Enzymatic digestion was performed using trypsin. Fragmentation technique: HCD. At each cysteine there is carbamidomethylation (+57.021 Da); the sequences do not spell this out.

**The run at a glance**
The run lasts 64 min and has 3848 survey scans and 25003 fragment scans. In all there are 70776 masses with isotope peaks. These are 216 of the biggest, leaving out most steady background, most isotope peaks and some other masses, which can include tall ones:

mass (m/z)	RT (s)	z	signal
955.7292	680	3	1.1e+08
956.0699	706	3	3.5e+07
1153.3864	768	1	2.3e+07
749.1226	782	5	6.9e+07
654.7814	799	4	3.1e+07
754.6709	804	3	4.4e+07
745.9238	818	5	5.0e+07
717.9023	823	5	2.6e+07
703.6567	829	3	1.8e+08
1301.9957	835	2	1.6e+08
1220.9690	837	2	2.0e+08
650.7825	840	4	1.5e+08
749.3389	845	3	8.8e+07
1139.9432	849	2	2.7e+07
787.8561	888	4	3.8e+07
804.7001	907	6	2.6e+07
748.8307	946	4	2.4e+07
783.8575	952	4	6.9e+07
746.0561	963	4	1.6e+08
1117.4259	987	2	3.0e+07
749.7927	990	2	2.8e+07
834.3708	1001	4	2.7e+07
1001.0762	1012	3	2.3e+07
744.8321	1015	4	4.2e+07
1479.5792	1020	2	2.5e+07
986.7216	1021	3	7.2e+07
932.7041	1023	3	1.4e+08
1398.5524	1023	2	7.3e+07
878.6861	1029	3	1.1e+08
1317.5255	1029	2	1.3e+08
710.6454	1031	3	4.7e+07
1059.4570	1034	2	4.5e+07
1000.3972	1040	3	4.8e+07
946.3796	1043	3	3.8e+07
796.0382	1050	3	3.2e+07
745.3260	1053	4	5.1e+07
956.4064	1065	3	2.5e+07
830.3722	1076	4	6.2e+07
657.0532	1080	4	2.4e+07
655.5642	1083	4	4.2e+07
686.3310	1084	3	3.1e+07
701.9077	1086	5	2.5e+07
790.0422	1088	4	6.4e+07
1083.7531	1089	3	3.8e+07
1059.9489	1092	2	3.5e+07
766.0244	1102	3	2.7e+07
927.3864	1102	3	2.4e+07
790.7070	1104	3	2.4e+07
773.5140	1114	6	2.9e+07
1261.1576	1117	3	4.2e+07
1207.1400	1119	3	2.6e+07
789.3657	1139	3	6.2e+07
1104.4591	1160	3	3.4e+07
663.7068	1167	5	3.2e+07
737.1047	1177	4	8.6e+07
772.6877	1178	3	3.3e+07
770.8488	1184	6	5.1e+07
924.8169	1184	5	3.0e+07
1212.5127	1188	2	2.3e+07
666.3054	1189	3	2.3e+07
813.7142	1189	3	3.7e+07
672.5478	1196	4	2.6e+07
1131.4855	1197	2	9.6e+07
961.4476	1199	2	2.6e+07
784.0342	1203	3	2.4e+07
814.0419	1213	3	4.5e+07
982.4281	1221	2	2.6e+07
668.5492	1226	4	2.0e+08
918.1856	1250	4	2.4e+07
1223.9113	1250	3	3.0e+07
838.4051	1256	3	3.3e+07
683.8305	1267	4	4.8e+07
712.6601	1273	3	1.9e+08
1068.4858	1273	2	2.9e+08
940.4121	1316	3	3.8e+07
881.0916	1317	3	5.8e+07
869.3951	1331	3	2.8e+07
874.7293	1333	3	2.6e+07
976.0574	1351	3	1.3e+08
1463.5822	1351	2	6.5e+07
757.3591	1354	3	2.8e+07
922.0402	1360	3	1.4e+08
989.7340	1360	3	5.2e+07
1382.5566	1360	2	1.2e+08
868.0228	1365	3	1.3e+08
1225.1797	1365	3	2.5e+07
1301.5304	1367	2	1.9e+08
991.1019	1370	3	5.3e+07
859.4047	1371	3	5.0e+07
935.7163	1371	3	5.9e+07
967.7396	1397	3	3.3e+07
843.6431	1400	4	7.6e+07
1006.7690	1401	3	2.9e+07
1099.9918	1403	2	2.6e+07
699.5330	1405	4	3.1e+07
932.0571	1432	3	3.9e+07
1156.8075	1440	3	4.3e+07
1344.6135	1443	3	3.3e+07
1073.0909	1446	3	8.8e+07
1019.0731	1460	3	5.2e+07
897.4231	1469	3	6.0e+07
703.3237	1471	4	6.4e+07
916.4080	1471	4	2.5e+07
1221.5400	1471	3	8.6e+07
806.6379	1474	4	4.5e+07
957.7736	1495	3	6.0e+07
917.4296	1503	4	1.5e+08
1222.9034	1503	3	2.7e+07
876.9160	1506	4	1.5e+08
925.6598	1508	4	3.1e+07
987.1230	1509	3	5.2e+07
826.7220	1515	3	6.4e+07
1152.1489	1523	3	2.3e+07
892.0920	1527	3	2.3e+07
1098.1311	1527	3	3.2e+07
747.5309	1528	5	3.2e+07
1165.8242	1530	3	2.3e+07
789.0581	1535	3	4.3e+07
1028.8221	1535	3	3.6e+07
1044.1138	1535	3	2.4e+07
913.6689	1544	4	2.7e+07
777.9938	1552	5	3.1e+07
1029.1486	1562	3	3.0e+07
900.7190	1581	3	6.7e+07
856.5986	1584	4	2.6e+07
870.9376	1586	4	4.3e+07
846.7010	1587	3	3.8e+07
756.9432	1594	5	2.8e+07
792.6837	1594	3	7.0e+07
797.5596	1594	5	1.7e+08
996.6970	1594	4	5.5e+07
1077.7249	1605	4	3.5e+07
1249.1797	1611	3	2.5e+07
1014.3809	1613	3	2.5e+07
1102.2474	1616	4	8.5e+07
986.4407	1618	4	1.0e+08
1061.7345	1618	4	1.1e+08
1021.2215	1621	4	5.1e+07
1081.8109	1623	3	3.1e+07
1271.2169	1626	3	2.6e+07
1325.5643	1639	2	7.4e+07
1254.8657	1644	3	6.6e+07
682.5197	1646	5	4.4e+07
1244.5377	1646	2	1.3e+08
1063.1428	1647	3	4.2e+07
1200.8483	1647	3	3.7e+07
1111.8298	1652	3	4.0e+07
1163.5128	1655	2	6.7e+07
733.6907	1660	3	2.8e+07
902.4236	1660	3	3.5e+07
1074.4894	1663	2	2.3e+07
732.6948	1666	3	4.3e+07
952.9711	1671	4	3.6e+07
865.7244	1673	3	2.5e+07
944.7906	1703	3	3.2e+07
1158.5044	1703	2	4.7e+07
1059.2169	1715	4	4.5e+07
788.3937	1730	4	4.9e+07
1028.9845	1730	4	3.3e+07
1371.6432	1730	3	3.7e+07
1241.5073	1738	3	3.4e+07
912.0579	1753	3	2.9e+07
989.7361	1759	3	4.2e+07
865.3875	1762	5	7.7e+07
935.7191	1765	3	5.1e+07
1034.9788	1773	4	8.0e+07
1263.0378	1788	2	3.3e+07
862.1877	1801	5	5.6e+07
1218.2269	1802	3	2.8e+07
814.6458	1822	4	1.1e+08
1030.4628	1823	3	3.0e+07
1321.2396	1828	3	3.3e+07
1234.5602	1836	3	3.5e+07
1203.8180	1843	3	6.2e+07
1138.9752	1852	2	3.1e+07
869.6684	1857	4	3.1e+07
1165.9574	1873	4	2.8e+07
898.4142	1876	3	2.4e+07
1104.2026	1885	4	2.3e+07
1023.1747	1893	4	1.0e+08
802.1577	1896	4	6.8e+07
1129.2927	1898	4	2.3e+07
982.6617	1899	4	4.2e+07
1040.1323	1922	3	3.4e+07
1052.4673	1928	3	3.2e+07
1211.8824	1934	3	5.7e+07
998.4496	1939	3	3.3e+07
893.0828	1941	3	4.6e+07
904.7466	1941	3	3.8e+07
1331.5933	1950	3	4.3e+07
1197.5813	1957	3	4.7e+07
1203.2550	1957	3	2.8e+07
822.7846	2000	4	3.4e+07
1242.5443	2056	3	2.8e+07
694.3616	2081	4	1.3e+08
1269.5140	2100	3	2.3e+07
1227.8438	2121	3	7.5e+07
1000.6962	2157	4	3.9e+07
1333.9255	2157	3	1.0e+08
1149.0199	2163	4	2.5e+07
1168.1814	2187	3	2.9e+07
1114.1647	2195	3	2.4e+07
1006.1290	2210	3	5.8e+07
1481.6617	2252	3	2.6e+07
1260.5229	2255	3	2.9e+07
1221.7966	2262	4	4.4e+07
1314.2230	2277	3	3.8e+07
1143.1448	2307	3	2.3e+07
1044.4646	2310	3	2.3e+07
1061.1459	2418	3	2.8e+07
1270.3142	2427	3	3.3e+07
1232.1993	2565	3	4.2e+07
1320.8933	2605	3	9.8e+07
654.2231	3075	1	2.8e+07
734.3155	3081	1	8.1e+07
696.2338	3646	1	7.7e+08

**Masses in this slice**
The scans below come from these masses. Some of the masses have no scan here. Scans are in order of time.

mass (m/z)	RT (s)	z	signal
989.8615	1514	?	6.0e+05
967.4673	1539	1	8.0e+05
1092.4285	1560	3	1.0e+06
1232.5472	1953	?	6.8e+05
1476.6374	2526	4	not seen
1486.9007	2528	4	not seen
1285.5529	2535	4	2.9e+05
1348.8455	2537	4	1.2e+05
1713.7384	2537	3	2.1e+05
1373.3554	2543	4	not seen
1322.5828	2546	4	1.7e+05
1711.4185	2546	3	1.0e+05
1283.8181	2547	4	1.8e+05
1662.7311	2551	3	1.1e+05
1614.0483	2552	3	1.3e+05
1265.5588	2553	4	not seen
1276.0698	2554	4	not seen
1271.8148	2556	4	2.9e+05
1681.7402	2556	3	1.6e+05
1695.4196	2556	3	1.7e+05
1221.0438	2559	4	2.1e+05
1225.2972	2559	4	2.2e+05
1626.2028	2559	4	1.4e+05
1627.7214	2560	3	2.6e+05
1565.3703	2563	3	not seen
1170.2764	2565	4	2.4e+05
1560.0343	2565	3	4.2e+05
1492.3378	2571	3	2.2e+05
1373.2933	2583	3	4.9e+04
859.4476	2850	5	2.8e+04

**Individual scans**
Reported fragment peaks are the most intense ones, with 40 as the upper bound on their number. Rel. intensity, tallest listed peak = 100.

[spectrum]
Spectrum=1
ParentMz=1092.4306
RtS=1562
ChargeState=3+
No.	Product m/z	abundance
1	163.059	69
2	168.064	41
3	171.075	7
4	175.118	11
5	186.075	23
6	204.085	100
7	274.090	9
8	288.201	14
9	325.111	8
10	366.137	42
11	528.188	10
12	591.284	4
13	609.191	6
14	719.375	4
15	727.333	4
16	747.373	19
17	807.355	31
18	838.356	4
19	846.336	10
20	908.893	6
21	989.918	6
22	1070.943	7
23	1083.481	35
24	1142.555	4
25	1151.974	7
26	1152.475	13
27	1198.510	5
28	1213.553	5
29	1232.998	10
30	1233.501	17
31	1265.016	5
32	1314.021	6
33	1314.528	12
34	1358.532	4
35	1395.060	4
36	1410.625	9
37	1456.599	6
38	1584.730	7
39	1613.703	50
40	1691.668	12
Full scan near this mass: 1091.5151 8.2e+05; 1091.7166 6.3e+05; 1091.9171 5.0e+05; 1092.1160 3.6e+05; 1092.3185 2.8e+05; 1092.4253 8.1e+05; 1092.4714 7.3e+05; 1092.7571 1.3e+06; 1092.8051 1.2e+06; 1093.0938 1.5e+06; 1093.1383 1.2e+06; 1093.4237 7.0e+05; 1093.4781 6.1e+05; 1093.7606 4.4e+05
Leading candidate: unassigned

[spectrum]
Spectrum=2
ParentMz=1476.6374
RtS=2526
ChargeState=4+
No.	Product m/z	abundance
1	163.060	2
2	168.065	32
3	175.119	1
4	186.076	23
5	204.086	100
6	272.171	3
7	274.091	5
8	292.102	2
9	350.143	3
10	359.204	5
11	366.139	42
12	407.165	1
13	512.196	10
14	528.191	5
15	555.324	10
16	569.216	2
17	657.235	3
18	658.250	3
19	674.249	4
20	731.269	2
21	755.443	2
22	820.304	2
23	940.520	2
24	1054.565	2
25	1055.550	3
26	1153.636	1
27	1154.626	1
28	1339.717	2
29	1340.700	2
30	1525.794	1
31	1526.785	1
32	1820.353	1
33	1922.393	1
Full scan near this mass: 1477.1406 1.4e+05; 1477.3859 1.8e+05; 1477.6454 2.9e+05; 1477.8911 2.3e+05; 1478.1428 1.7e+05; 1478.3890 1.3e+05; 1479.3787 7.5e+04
Leading candidate: unknown

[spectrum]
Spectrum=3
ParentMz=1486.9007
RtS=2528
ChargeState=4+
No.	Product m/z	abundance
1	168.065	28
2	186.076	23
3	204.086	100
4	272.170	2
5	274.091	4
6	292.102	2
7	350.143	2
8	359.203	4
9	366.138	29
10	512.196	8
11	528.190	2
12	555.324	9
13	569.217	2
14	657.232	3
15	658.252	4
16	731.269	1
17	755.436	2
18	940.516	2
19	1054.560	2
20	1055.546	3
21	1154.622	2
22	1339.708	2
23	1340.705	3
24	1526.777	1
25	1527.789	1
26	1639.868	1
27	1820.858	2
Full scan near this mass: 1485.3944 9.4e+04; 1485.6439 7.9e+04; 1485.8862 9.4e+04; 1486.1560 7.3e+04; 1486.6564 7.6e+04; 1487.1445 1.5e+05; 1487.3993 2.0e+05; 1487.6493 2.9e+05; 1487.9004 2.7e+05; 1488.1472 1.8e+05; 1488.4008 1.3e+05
Leading candidate: no reliable match

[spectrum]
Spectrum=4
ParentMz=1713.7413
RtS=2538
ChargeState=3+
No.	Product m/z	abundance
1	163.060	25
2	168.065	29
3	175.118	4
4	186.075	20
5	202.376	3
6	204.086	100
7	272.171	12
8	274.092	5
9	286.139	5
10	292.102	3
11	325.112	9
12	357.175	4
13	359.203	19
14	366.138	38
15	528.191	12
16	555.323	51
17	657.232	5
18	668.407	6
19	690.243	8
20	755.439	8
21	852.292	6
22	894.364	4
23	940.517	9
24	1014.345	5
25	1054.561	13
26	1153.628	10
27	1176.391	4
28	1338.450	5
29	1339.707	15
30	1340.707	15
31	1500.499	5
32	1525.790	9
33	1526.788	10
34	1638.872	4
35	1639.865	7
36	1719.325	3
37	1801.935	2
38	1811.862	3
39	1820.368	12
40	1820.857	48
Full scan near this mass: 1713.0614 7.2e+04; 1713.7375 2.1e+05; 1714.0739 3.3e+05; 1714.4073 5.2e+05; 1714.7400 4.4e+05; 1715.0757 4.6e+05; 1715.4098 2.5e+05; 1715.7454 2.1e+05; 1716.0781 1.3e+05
Leading candidate: no peptide assigned

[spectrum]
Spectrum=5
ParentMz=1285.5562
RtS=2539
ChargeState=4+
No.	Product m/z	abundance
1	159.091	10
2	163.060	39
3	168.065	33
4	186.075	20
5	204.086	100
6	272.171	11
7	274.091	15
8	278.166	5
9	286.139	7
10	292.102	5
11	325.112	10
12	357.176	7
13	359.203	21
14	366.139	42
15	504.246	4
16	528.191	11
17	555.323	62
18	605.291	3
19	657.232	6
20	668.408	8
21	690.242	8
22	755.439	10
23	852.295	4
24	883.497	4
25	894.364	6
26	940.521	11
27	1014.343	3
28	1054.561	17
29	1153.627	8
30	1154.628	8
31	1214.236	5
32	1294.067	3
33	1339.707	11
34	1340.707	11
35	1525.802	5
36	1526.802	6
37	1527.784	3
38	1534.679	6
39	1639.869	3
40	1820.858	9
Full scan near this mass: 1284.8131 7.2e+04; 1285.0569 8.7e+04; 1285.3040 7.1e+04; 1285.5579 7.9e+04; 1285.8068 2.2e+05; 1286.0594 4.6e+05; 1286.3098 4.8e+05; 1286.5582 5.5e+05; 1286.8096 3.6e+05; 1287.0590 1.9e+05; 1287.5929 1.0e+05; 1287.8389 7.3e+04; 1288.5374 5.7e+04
Leading candidate: no peptide assigned

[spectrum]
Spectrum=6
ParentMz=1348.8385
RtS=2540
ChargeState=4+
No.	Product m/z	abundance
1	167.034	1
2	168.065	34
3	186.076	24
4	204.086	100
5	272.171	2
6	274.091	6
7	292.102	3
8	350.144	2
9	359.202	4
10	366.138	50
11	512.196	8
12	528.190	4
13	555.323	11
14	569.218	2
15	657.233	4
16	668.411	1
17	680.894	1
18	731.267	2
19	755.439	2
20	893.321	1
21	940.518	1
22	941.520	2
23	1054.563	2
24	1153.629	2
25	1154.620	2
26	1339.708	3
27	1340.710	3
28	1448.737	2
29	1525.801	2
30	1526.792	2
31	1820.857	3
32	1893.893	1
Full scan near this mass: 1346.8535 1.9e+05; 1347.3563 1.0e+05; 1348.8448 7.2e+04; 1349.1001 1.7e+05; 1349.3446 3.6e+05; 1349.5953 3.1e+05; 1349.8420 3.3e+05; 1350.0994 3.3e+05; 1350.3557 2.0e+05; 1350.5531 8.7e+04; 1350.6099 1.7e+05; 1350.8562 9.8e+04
Leading candidate: unknown

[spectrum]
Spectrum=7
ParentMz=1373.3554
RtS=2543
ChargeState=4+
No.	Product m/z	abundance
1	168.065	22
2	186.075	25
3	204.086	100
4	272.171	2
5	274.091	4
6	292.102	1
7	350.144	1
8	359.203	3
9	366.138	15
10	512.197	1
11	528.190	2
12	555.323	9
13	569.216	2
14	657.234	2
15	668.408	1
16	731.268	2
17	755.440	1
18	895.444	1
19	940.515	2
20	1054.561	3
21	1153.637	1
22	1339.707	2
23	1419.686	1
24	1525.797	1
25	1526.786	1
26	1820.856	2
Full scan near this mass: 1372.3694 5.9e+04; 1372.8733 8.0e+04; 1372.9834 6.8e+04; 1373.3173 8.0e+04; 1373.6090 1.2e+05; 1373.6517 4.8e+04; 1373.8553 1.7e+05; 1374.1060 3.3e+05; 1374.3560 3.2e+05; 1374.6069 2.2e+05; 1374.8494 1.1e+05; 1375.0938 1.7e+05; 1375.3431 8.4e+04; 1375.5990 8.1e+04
Leading candidate: unidentified

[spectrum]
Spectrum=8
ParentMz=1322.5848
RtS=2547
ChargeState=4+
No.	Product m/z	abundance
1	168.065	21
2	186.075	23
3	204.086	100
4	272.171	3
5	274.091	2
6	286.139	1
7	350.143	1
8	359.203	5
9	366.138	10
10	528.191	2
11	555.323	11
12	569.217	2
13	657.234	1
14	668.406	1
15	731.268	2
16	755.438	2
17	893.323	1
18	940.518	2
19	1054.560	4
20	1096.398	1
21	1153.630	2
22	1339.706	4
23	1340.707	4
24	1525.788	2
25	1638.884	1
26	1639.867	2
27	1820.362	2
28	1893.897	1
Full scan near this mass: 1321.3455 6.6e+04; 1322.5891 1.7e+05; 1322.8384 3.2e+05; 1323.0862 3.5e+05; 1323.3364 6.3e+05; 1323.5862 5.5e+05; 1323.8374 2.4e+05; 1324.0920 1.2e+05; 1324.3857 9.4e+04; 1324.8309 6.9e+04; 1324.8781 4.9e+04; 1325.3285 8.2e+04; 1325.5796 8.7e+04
Leading candidate: none found

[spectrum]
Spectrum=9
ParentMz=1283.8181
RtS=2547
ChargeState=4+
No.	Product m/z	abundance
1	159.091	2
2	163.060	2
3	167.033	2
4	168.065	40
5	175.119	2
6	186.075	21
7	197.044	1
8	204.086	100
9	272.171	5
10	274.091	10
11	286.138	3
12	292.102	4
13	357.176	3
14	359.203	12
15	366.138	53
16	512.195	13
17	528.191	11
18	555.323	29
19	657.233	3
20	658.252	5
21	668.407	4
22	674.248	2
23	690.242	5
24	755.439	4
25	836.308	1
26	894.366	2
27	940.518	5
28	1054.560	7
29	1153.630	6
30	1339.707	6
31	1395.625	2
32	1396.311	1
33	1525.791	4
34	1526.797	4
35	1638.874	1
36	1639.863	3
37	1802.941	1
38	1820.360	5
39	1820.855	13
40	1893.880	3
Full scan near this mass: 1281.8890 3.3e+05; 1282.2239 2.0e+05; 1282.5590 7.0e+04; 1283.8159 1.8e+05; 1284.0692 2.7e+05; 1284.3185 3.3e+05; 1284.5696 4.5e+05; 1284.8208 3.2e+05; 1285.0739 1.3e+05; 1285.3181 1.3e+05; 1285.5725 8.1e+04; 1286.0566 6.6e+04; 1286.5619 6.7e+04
Leading candidate: no peptide assigned

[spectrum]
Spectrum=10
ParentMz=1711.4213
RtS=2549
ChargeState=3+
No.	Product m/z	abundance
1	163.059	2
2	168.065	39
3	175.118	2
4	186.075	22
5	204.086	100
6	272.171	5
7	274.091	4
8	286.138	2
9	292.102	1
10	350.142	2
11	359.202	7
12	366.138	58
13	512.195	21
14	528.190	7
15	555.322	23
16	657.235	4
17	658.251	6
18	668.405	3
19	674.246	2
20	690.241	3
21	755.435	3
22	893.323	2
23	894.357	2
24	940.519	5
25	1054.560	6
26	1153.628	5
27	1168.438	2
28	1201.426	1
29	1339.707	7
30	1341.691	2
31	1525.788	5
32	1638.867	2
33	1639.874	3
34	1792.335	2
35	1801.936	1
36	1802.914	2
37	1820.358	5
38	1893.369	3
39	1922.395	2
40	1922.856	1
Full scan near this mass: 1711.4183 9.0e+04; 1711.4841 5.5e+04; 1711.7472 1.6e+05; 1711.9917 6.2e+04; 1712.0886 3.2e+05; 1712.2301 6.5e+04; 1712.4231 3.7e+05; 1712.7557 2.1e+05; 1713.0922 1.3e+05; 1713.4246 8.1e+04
Leading candidate: DAVAFTCEPEAQN(+1694.60)TTYLWWVNGQSLPVSPR with an M+1 precursor
P(correct): 90%
Fragment matches:
204.09  ox HexNAc
366.14  ox HexHexNAc
168.07  ox HexNAc-2H2O
555.32  y_5
186.08  ox HexNAc-H2O
512.20  ox HexHexNAcFuc
1339.71  y_12
528.19  ox Hex2HexNAc
359.20  y_3
1054.56  y_10
1820.36  Y1 2+
940.52  y_9
1153.63  y_11
272.17  y_2
1525.79  y_13
274.09  ox NeuAc-H2O
657.24  ox HexHexNAcNeuAc
668.41  y_6
1893.37  Y1+Fuc 2+
755.44  y_7
1639.87  y_14 M+1
1638.87  y_14
894.36  b_8
286.14  b_3
175.12  y_1
1801.94  y_15
292.10  ox NeuAc

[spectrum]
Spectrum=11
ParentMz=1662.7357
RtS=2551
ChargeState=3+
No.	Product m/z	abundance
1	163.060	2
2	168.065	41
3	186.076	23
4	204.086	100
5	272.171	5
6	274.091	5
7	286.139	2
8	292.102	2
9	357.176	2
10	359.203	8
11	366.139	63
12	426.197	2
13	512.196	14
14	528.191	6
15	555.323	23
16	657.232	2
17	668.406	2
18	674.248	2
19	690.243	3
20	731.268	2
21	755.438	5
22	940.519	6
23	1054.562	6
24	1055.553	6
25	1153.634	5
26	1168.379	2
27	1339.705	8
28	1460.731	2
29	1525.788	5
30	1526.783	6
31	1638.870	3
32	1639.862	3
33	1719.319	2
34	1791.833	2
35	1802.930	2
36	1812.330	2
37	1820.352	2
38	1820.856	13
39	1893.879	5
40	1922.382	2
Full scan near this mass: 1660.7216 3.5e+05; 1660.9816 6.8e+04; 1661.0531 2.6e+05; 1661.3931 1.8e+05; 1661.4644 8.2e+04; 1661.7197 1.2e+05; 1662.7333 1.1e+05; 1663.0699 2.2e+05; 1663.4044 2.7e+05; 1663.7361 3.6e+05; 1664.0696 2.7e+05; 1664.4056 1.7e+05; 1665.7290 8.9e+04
Leading candidate: unknown

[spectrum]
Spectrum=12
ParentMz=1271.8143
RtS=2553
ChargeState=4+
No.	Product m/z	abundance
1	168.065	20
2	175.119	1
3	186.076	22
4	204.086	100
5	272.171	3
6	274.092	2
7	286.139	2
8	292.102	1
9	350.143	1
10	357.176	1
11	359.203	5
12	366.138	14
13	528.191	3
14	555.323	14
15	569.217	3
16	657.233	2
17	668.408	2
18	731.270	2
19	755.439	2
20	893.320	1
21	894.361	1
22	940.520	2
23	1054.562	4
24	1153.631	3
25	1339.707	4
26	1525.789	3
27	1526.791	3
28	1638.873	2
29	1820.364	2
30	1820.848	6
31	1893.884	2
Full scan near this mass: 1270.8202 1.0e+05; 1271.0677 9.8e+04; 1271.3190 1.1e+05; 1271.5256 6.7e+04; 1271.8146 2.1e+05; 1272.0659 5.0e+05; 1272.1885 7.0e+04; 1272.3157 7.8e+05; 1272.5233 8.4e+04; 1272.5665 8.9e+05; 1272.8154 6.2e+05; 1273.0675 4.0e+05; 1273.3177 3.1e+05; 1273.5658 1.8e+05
Leading candidate: no peptide assigned

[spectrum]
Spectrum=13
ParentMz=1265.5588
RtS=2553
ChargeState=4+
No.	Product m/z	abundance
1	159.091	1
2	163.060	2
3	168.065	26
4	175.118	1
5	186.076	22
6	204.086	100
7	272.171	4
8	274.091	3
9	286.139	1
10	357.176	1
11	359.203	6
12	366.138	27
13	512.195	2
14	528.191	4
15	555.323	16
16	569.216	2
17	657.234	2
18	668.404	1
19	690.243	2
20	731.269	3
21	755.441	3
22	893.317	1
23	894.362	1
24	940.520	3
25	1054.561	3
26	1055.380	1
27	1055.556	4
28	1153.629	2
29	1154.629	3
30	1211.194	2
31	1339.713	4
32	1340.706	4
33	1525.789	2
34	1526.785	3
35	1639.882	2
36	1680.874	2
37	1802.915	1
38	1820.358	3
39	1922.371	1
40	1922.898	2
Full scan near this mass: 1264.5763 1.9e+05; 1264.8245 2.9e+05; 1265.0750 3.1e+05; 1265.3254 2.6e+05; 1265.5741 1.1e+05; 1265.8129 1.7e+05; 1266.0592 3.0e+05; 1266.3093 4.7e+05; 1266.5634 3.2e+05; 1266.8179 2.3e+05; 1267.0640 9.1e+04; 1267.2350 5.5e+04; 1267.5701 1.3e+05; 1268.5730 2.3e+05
Leading candidate: no confident match

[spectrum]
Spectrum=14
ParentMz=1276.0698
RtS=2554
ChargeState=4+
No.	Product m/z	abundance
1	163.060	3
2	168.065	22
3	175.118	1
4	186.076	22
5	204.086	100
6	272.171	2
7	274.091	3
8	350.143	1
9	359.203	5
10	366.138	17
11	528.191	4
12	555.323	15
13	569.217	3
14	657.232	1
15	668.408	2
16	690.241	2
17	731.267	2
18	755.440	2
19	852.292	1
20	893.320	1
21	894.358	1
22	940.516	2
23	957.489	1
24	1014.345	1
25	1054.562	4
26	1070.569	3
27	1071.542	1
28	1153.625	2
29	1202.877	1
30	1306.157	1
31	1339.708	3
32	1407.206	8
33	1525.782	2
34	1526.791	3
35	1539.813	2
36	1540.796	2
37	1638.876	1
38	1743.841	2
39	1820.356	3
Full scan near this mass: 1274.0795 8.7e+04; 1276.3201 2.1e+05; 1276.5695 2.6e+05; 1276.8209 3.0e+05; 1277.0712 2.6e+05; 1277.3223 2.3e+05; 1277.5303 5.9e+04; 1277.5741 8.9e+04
Leading candidate: not identified

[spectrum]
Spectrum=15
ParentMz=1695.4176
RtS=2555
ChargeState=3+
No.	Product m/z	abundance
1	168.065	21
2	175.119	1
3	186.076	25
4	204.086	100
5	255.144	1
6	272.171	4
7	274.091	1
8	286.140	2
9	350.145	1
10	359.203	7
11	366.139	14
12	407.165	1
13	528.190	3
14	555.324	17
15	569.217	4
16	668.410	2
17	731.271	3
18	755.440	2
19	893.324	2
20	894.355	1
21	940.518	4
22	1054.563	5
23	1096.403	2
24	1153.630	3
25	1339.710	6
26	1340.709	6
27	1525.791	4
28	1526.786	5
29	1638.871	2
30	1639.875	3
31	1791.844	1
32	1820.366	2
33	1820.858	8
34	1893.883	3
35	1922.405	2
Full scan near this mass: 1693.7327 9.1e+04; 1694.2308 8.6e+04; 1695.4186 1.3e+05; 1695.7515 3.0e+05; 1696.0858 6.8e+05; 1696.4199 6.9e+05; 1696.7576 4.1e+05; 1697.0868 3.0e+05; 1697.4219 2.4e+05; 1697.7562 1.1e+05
Leading candidate: no confident match

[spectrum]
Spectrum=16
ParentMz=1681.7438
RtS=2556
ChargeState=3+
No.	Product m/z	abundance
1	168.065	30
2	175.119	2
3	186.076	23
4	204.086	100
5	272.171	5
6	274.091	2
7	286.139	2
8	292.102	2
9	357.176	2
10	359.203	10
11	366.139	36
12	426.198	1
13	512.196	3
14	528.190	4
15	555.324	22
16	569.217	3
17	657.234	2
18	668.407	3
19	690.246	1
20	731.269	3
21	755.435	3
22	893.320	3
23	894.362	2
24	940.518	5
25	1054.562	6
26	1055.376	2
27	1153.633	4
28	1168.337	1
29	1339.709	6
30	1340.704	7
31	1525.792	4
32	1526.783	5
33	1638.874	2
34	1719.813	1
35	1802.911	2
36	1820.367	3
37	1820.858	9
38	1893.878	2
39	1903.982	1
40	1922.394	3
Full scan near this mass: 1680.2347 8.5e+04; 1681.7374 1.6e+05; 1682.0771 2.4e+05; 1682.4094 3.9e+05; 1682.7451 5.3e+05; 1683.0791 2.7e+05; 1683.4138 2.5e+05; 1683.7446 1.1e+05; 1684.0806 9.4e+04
Leading candidate: no reliable match

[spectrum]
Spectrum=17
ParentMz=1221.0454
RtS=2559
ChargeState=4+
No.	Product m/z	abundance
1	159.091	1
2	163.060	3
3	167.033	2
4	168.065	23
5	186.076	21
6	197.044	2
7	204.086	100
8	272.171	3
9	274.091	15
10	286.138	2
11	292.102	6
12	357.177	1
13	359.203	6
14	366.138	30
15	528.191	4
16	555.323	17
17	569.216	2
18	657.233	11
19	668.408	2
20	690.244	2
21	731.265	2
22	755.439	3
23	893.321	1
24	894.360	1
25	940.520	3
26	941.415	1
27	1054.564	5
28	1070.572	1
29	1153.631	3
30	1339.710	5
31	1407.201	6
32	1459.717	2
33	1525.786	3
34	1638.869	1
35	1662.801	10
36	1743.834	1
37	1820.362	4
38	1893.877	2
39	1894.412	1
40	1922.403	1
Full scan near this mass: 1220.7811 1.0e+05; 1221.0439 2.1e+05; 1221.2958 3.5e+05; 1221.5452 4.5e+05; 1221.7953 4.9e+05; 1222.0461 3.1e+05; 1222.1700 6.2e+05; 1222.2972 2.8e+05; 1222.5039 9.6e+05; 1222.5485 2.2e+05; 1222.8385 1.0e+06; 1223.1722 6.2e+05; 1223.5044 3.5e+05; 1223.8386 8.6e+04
Leading candidate: none found

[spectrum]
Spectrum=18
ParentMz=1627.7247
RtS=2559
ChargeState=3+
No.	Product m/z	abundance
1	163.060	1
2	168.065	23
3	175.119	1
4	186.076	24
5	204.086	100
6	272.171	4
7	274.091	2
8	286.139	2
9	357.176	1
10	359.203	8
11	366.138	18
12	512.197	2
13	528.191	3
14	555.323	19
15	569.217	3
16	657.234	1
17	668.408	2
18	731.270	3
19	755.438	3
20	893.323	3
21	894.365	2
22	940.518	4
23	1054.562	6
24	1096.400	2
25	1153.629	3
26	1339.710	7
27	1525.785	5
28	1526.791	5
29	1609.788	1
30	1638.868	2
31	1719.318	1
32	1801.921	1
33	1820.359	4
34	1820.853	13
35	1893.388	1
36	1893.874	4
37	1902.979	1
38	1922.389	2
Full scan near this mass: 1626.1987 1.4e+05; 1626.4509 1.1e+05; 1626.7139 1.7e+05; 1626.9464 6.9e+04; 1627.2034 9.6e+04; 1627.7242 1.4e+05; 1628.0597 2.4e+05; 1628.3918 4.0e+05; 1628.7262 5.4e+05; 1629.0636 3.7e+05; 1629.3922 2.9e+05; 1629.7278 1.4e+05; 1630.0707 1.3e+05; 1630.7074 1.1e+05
Leading candidate: DAVAFTCEPEAQN(+1444.53)TTYLWWVNGQSLPVSPR
P(correct): 90%
Fragment matches:
204.09  ox HexNAc
186.08  ox HexNAc-H2O
168.07  ox HexNAc-2H2O
555.32  y_5
366.14  ox HexHexNAc
1820.85  Y1 2+ M+1
359.20  y_3
1339.71  y_12
1054.56  y_10
1526.79  y_13 M+1
1525.79  y_13
1820.36  Y1 2+
940.52  y_9
272.17  y_2
1893.87  Y1+Fuc 2+ M+1
755.44  y_7
1153.63  y_11
528.19  ox Hex2HexNAc
668.41  y_6
1638.87  y_14
286.14  b_3
512.20  ox HexHexNAcFuc
894.37  b_8
175.12  y_1
1893.39  Y1+Fuc 2+
357.18  b_4
1801.92  y_15
1902.98  y_16

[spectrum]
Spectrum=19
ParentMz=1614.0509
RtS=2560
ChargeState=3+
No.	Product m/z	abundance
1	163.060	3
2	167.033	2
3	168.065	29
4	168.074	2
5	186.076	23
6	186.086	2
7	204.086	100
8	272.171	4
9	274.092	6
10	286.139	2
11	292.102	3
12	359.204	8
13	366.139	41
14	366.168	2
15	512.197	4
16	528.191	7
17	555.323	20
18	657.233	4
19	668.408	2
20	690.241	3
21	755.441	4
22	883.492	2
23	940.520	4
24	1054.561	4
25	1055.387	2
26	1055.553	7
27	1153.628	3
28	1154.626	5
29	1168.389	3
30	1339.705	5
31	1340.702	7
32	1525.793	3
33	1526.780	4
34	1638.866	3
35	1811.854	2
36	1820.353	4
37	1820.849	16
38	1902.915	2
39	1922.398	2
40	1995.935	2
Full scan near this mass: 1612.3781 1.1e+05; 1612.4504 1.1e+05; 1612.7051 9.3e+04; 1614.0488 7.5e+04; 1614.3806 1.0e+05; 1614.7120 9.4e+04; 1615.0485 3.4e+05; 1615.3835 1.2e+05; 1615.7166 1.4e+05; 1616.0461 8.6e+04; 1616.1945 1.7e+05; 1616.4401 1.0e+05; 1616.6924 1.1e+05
Leading candidate: unidentified

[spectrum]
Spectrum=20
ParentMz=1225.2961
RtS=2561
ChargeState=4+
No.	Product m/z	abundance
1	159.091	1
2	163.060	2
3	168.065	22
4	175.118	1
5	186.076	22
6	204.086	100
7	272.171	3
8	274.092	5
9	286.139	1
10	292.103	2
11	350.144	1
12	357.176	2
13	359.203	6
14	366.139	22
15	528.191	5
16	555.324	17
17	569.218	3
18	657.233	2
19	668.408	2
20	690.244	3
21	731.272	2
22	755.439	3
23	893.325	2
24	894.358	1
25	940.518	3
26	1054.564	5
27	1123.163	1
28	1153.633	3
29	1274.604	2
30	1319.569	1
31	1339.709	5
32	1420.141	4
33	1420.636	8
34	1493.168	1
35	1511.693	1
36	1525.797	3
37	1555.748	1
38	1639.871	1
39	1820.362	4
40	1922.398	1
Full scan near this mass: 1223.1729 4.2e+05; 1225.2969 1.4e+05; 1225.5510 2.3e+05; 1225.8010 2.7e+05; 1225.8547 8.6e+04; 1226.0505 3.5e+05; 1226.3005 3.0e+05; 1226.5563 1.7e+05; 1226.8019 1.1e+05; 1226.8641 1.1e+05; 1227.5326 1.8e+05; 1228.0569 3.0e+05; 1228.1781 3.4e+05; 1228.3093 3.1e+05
Leading candidate: not identified

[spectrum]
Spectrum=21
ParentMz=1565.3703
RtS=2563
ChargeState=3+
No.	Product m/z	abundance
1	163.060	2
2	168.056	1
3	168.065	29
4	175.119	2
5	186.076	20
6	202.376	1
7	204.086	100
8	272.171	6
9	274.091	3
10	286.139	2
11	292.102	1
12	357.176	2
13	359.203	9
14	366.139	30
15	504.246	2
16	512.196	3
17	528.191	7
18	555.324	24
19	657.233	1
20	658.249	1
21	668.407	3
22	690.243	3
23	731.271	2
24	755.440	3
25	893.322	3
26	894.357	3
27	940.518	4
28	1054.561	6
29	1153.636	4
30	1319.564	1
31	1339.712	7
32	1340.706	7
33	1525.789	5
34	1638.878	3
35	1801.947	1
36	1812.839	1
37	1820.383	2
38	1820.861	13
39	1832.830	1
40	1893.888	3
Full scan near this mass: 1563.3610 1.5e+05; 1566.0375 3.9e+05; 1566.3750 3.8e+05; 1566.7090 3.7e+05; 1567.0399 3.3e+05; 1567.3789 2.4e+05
Leading candidate: no reliable match

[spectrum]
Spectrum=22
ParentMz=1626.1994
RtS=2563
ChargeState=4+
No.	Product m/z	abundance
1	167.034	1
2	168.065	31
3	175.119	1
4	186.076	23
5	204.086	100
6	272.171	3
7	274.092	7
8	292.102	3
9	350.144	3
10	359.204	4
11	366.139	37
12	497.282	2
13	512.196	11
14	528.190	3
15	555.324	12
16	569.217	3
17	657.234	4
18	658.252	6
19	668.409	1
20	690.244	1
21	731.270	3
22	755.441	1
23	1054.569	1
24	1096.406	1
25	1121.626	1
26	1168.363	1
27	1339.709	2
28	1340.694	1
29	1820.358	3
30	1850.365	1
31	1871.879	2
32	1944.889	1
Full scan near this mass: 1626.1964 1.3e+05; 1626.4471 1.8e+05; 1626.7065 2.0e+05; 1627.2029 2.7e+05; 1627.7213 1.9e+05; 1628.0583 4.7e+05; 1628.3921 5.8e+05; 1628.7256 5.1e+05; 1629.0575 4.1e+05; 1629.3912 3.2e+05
Leading candidate: unknown

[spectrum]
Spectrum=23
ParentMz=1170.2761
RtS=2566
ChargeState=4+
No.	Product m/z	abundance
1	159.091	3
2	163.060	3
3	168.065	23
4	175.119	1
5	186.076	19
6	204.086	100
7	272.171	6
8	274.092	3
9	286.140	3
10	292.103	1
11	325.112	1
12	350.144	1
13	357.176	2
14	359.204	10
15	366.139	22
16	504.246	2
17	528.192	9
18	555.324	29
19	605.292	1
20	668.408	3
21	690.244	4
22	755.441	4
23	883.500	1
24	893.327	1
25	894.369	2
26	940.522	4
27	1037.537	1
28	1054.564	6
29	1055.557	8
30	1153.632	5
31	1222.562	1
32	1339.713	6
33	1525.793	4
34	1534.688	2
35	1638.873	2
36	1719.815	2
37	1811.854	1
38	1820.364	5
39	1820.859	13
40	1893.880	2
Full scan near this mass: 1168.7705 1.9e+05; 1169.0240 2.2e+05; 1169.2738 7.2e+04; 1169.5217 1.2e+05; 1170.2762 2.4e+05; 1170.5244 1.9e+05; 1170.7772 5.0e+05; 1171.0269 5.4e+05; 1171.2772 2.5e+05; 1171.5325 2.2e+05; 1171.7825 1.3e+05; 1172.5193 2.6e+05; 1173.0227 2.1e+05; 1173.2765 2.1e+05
Leading candidate: not identified

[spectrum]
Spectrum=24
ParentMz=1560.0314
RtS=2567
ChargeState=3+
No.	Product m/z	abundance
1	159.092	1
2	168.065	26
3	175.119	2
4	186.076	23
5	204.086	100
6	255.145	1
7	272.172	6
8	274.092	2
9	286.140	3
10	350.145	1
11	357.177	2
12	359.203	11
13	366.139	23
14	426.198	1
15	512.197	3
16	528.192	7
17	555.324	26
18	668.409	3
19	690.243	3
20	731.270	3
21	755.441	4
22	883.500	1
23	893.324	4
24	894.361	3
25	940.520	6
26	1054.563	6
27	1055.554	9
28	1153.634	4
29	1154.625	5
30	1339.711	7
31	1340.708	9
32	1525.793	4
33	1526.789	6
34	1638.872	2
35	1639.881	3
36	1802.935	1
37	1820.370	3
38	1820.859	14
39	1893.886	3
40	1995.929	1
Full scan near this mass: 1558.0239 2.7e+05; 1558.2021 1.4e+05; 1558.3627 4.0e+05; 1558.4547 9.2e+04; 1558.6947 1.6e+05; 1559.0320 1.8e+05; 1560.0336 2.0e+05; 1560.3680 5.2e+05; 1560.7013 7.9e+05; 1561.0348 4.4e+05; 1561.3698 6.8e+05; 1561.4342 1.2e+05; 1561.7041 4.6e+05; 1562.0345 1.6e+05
Leading candidate: no peptide assigned

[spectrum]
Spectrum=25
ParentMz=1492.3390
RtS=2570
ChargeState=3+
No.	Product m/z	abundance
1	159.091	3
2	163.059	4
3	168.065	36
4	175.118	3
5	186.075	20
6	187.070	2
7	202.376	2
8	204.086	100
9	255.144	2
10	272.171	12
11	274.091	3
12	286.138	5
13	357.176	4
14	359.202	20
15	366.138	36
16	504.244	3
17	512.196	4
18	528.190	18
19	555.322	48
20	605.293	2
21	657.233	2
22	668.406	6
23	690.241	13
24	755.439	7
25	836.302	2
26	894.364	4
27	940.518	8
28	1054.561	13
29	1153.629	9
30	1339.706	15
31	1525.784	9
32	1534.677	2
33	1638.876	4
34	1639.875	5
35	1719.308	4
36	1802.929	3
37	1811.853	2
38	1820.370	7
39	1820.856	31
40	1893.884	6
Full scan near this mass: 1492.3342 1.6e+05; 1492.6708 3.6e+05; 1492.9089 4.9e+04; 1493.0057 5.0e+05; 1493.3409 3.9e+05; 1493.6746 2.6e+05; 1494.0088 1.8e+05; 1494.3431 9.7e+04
Leading candidate: not identified

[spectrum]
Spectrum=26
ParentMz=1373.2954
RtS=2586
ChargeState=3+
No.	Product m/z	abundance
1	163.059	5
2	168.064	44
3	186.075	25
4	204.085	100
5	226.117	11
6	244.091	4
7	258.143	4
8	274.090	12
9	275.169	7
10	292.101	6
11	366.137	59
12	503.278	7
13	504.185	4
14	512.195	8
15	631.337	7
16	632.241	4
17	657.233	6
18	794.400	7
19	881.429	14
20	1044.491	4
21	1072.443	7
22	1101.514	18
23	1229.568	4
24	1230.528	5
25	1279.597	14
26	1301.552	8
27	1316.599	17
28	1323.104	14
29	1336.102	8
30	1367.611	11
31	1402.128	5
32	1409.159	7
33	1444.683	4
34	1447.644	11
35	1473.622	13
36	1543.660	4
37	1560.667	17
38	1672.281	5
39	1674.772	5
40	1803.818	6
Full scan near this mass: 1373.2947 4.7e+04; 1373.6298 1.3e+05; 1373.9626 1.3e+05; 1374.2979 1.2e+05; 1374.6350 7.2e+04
Leading candidate: AGSCQQGSGPAASAATASPQLSSEIENLMSQGYSYQDIQK
P(correct): 90%
Fragment matches:
1101.51  y_9
1560.67  b_18
1316.60  y_11
881.43  y_7
1323.10  y_23 2+
1279.60  y_22 2+
1473.62  b_17
1447.64  y_12
226.12  internal PQ
1367.61  p-NH3 3+
1301.55  b_15
1072.44  b_12
794.40  y_6
503.28  y_4
275.17  y_2
1409.16  y_25 2+
631.34  y_5
1803.82  y_15
1674.77  y_14
258.14  y_2-NH3
632.24  b_6
504.19  b_5
1229.57  y_10
1444.68  y_26 2+
244.09  internal EN
1044.49  y_8

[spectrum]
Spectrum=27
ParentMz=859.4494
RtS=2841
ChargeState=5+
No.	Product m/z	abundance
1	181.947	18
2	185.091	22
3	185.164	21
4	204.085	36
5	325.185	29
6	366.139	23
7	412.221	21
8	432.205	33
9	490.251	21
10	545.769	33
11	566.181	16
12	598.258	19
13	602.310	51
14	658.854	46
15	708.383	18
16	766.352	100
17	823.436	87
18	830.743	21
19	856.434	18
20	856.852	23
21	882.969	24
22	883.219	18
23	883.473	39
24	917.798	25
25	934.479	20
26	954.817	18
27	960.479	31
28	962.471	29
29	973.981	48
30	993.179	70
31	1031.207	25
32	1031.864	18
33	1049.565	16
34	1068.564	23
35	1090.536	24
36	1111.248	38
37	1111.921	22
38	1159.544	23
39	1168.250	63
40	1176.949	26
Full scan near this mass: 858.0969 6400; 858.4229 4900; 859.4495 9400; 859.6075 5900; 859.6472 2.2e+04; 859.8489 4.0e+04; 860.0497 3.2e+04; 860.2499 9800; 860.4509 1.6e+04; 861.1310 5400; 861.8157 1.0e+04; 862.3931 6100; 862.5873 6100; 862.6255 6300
Leading candidate: KPCPDPAPVQLIVQFLEQASKPSVNEQNQVQPPPDNKR
P(correct): 90%
Fragment matches:
766.35  b_7
823.44  y_7
993.18  y_26 3+
602.31  b_11 2+
973.98  y_17 2+
658.85  b_12 2+
1111.25  y_29 3+
545.77  b_10 2+
432.21  b_8 2+
325.19  internal PVQ
962.47  b_9
1090.54  b_10
1068.56  y_28 3+
185.09  internal PS
412.22  y_7 2+
830.74  y_22 3+
934.48  y_8-NH3
598.26  b_5
708.38  b_13 2+

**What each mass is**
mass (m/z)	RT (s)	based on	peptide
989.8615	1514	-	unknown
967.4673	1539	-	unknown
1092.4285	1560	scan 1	unknown
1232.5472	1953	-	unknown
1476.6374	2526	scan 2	unknown
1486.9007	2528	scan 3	unknown
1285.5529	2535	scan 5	unknown
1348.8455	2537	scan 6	unknown
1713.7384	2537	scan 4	unknown
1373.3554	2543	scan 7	unknown
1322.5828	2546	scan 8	unknown
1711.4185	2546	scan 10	DAVAFTCEPEAQN(+1694.60)TTYLWWVNGQSLPVSPR with an M+1 precursor
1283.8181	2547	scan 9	unknown
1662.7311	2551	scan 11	unknown
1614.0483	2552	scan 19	unknown
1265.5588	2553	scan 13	unknown
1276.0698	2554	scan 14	unknown
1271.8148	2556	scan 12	unknown
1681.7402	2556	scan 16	unknown
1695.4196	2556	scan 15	unknown
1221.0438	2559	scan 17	unknown
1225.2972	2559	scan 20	unknown
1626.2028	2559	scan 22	unknown
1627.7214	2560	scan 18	DAVAFTCEPEAQN(+1444.53)TTYLWWVNGQSLPVSPR
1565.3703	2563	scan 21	unknown
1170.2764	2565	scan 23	unknown
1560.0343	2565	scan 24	unknown
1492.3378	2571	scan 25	unknown
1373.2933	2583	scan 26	AGSCQQGSGPAASAATASPQLSSEIENLMSQGYSYQDIQK
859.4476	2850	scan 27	KPCPDPAPVQLIVQFLEQASKPSVNEQNQVQPPPDNKR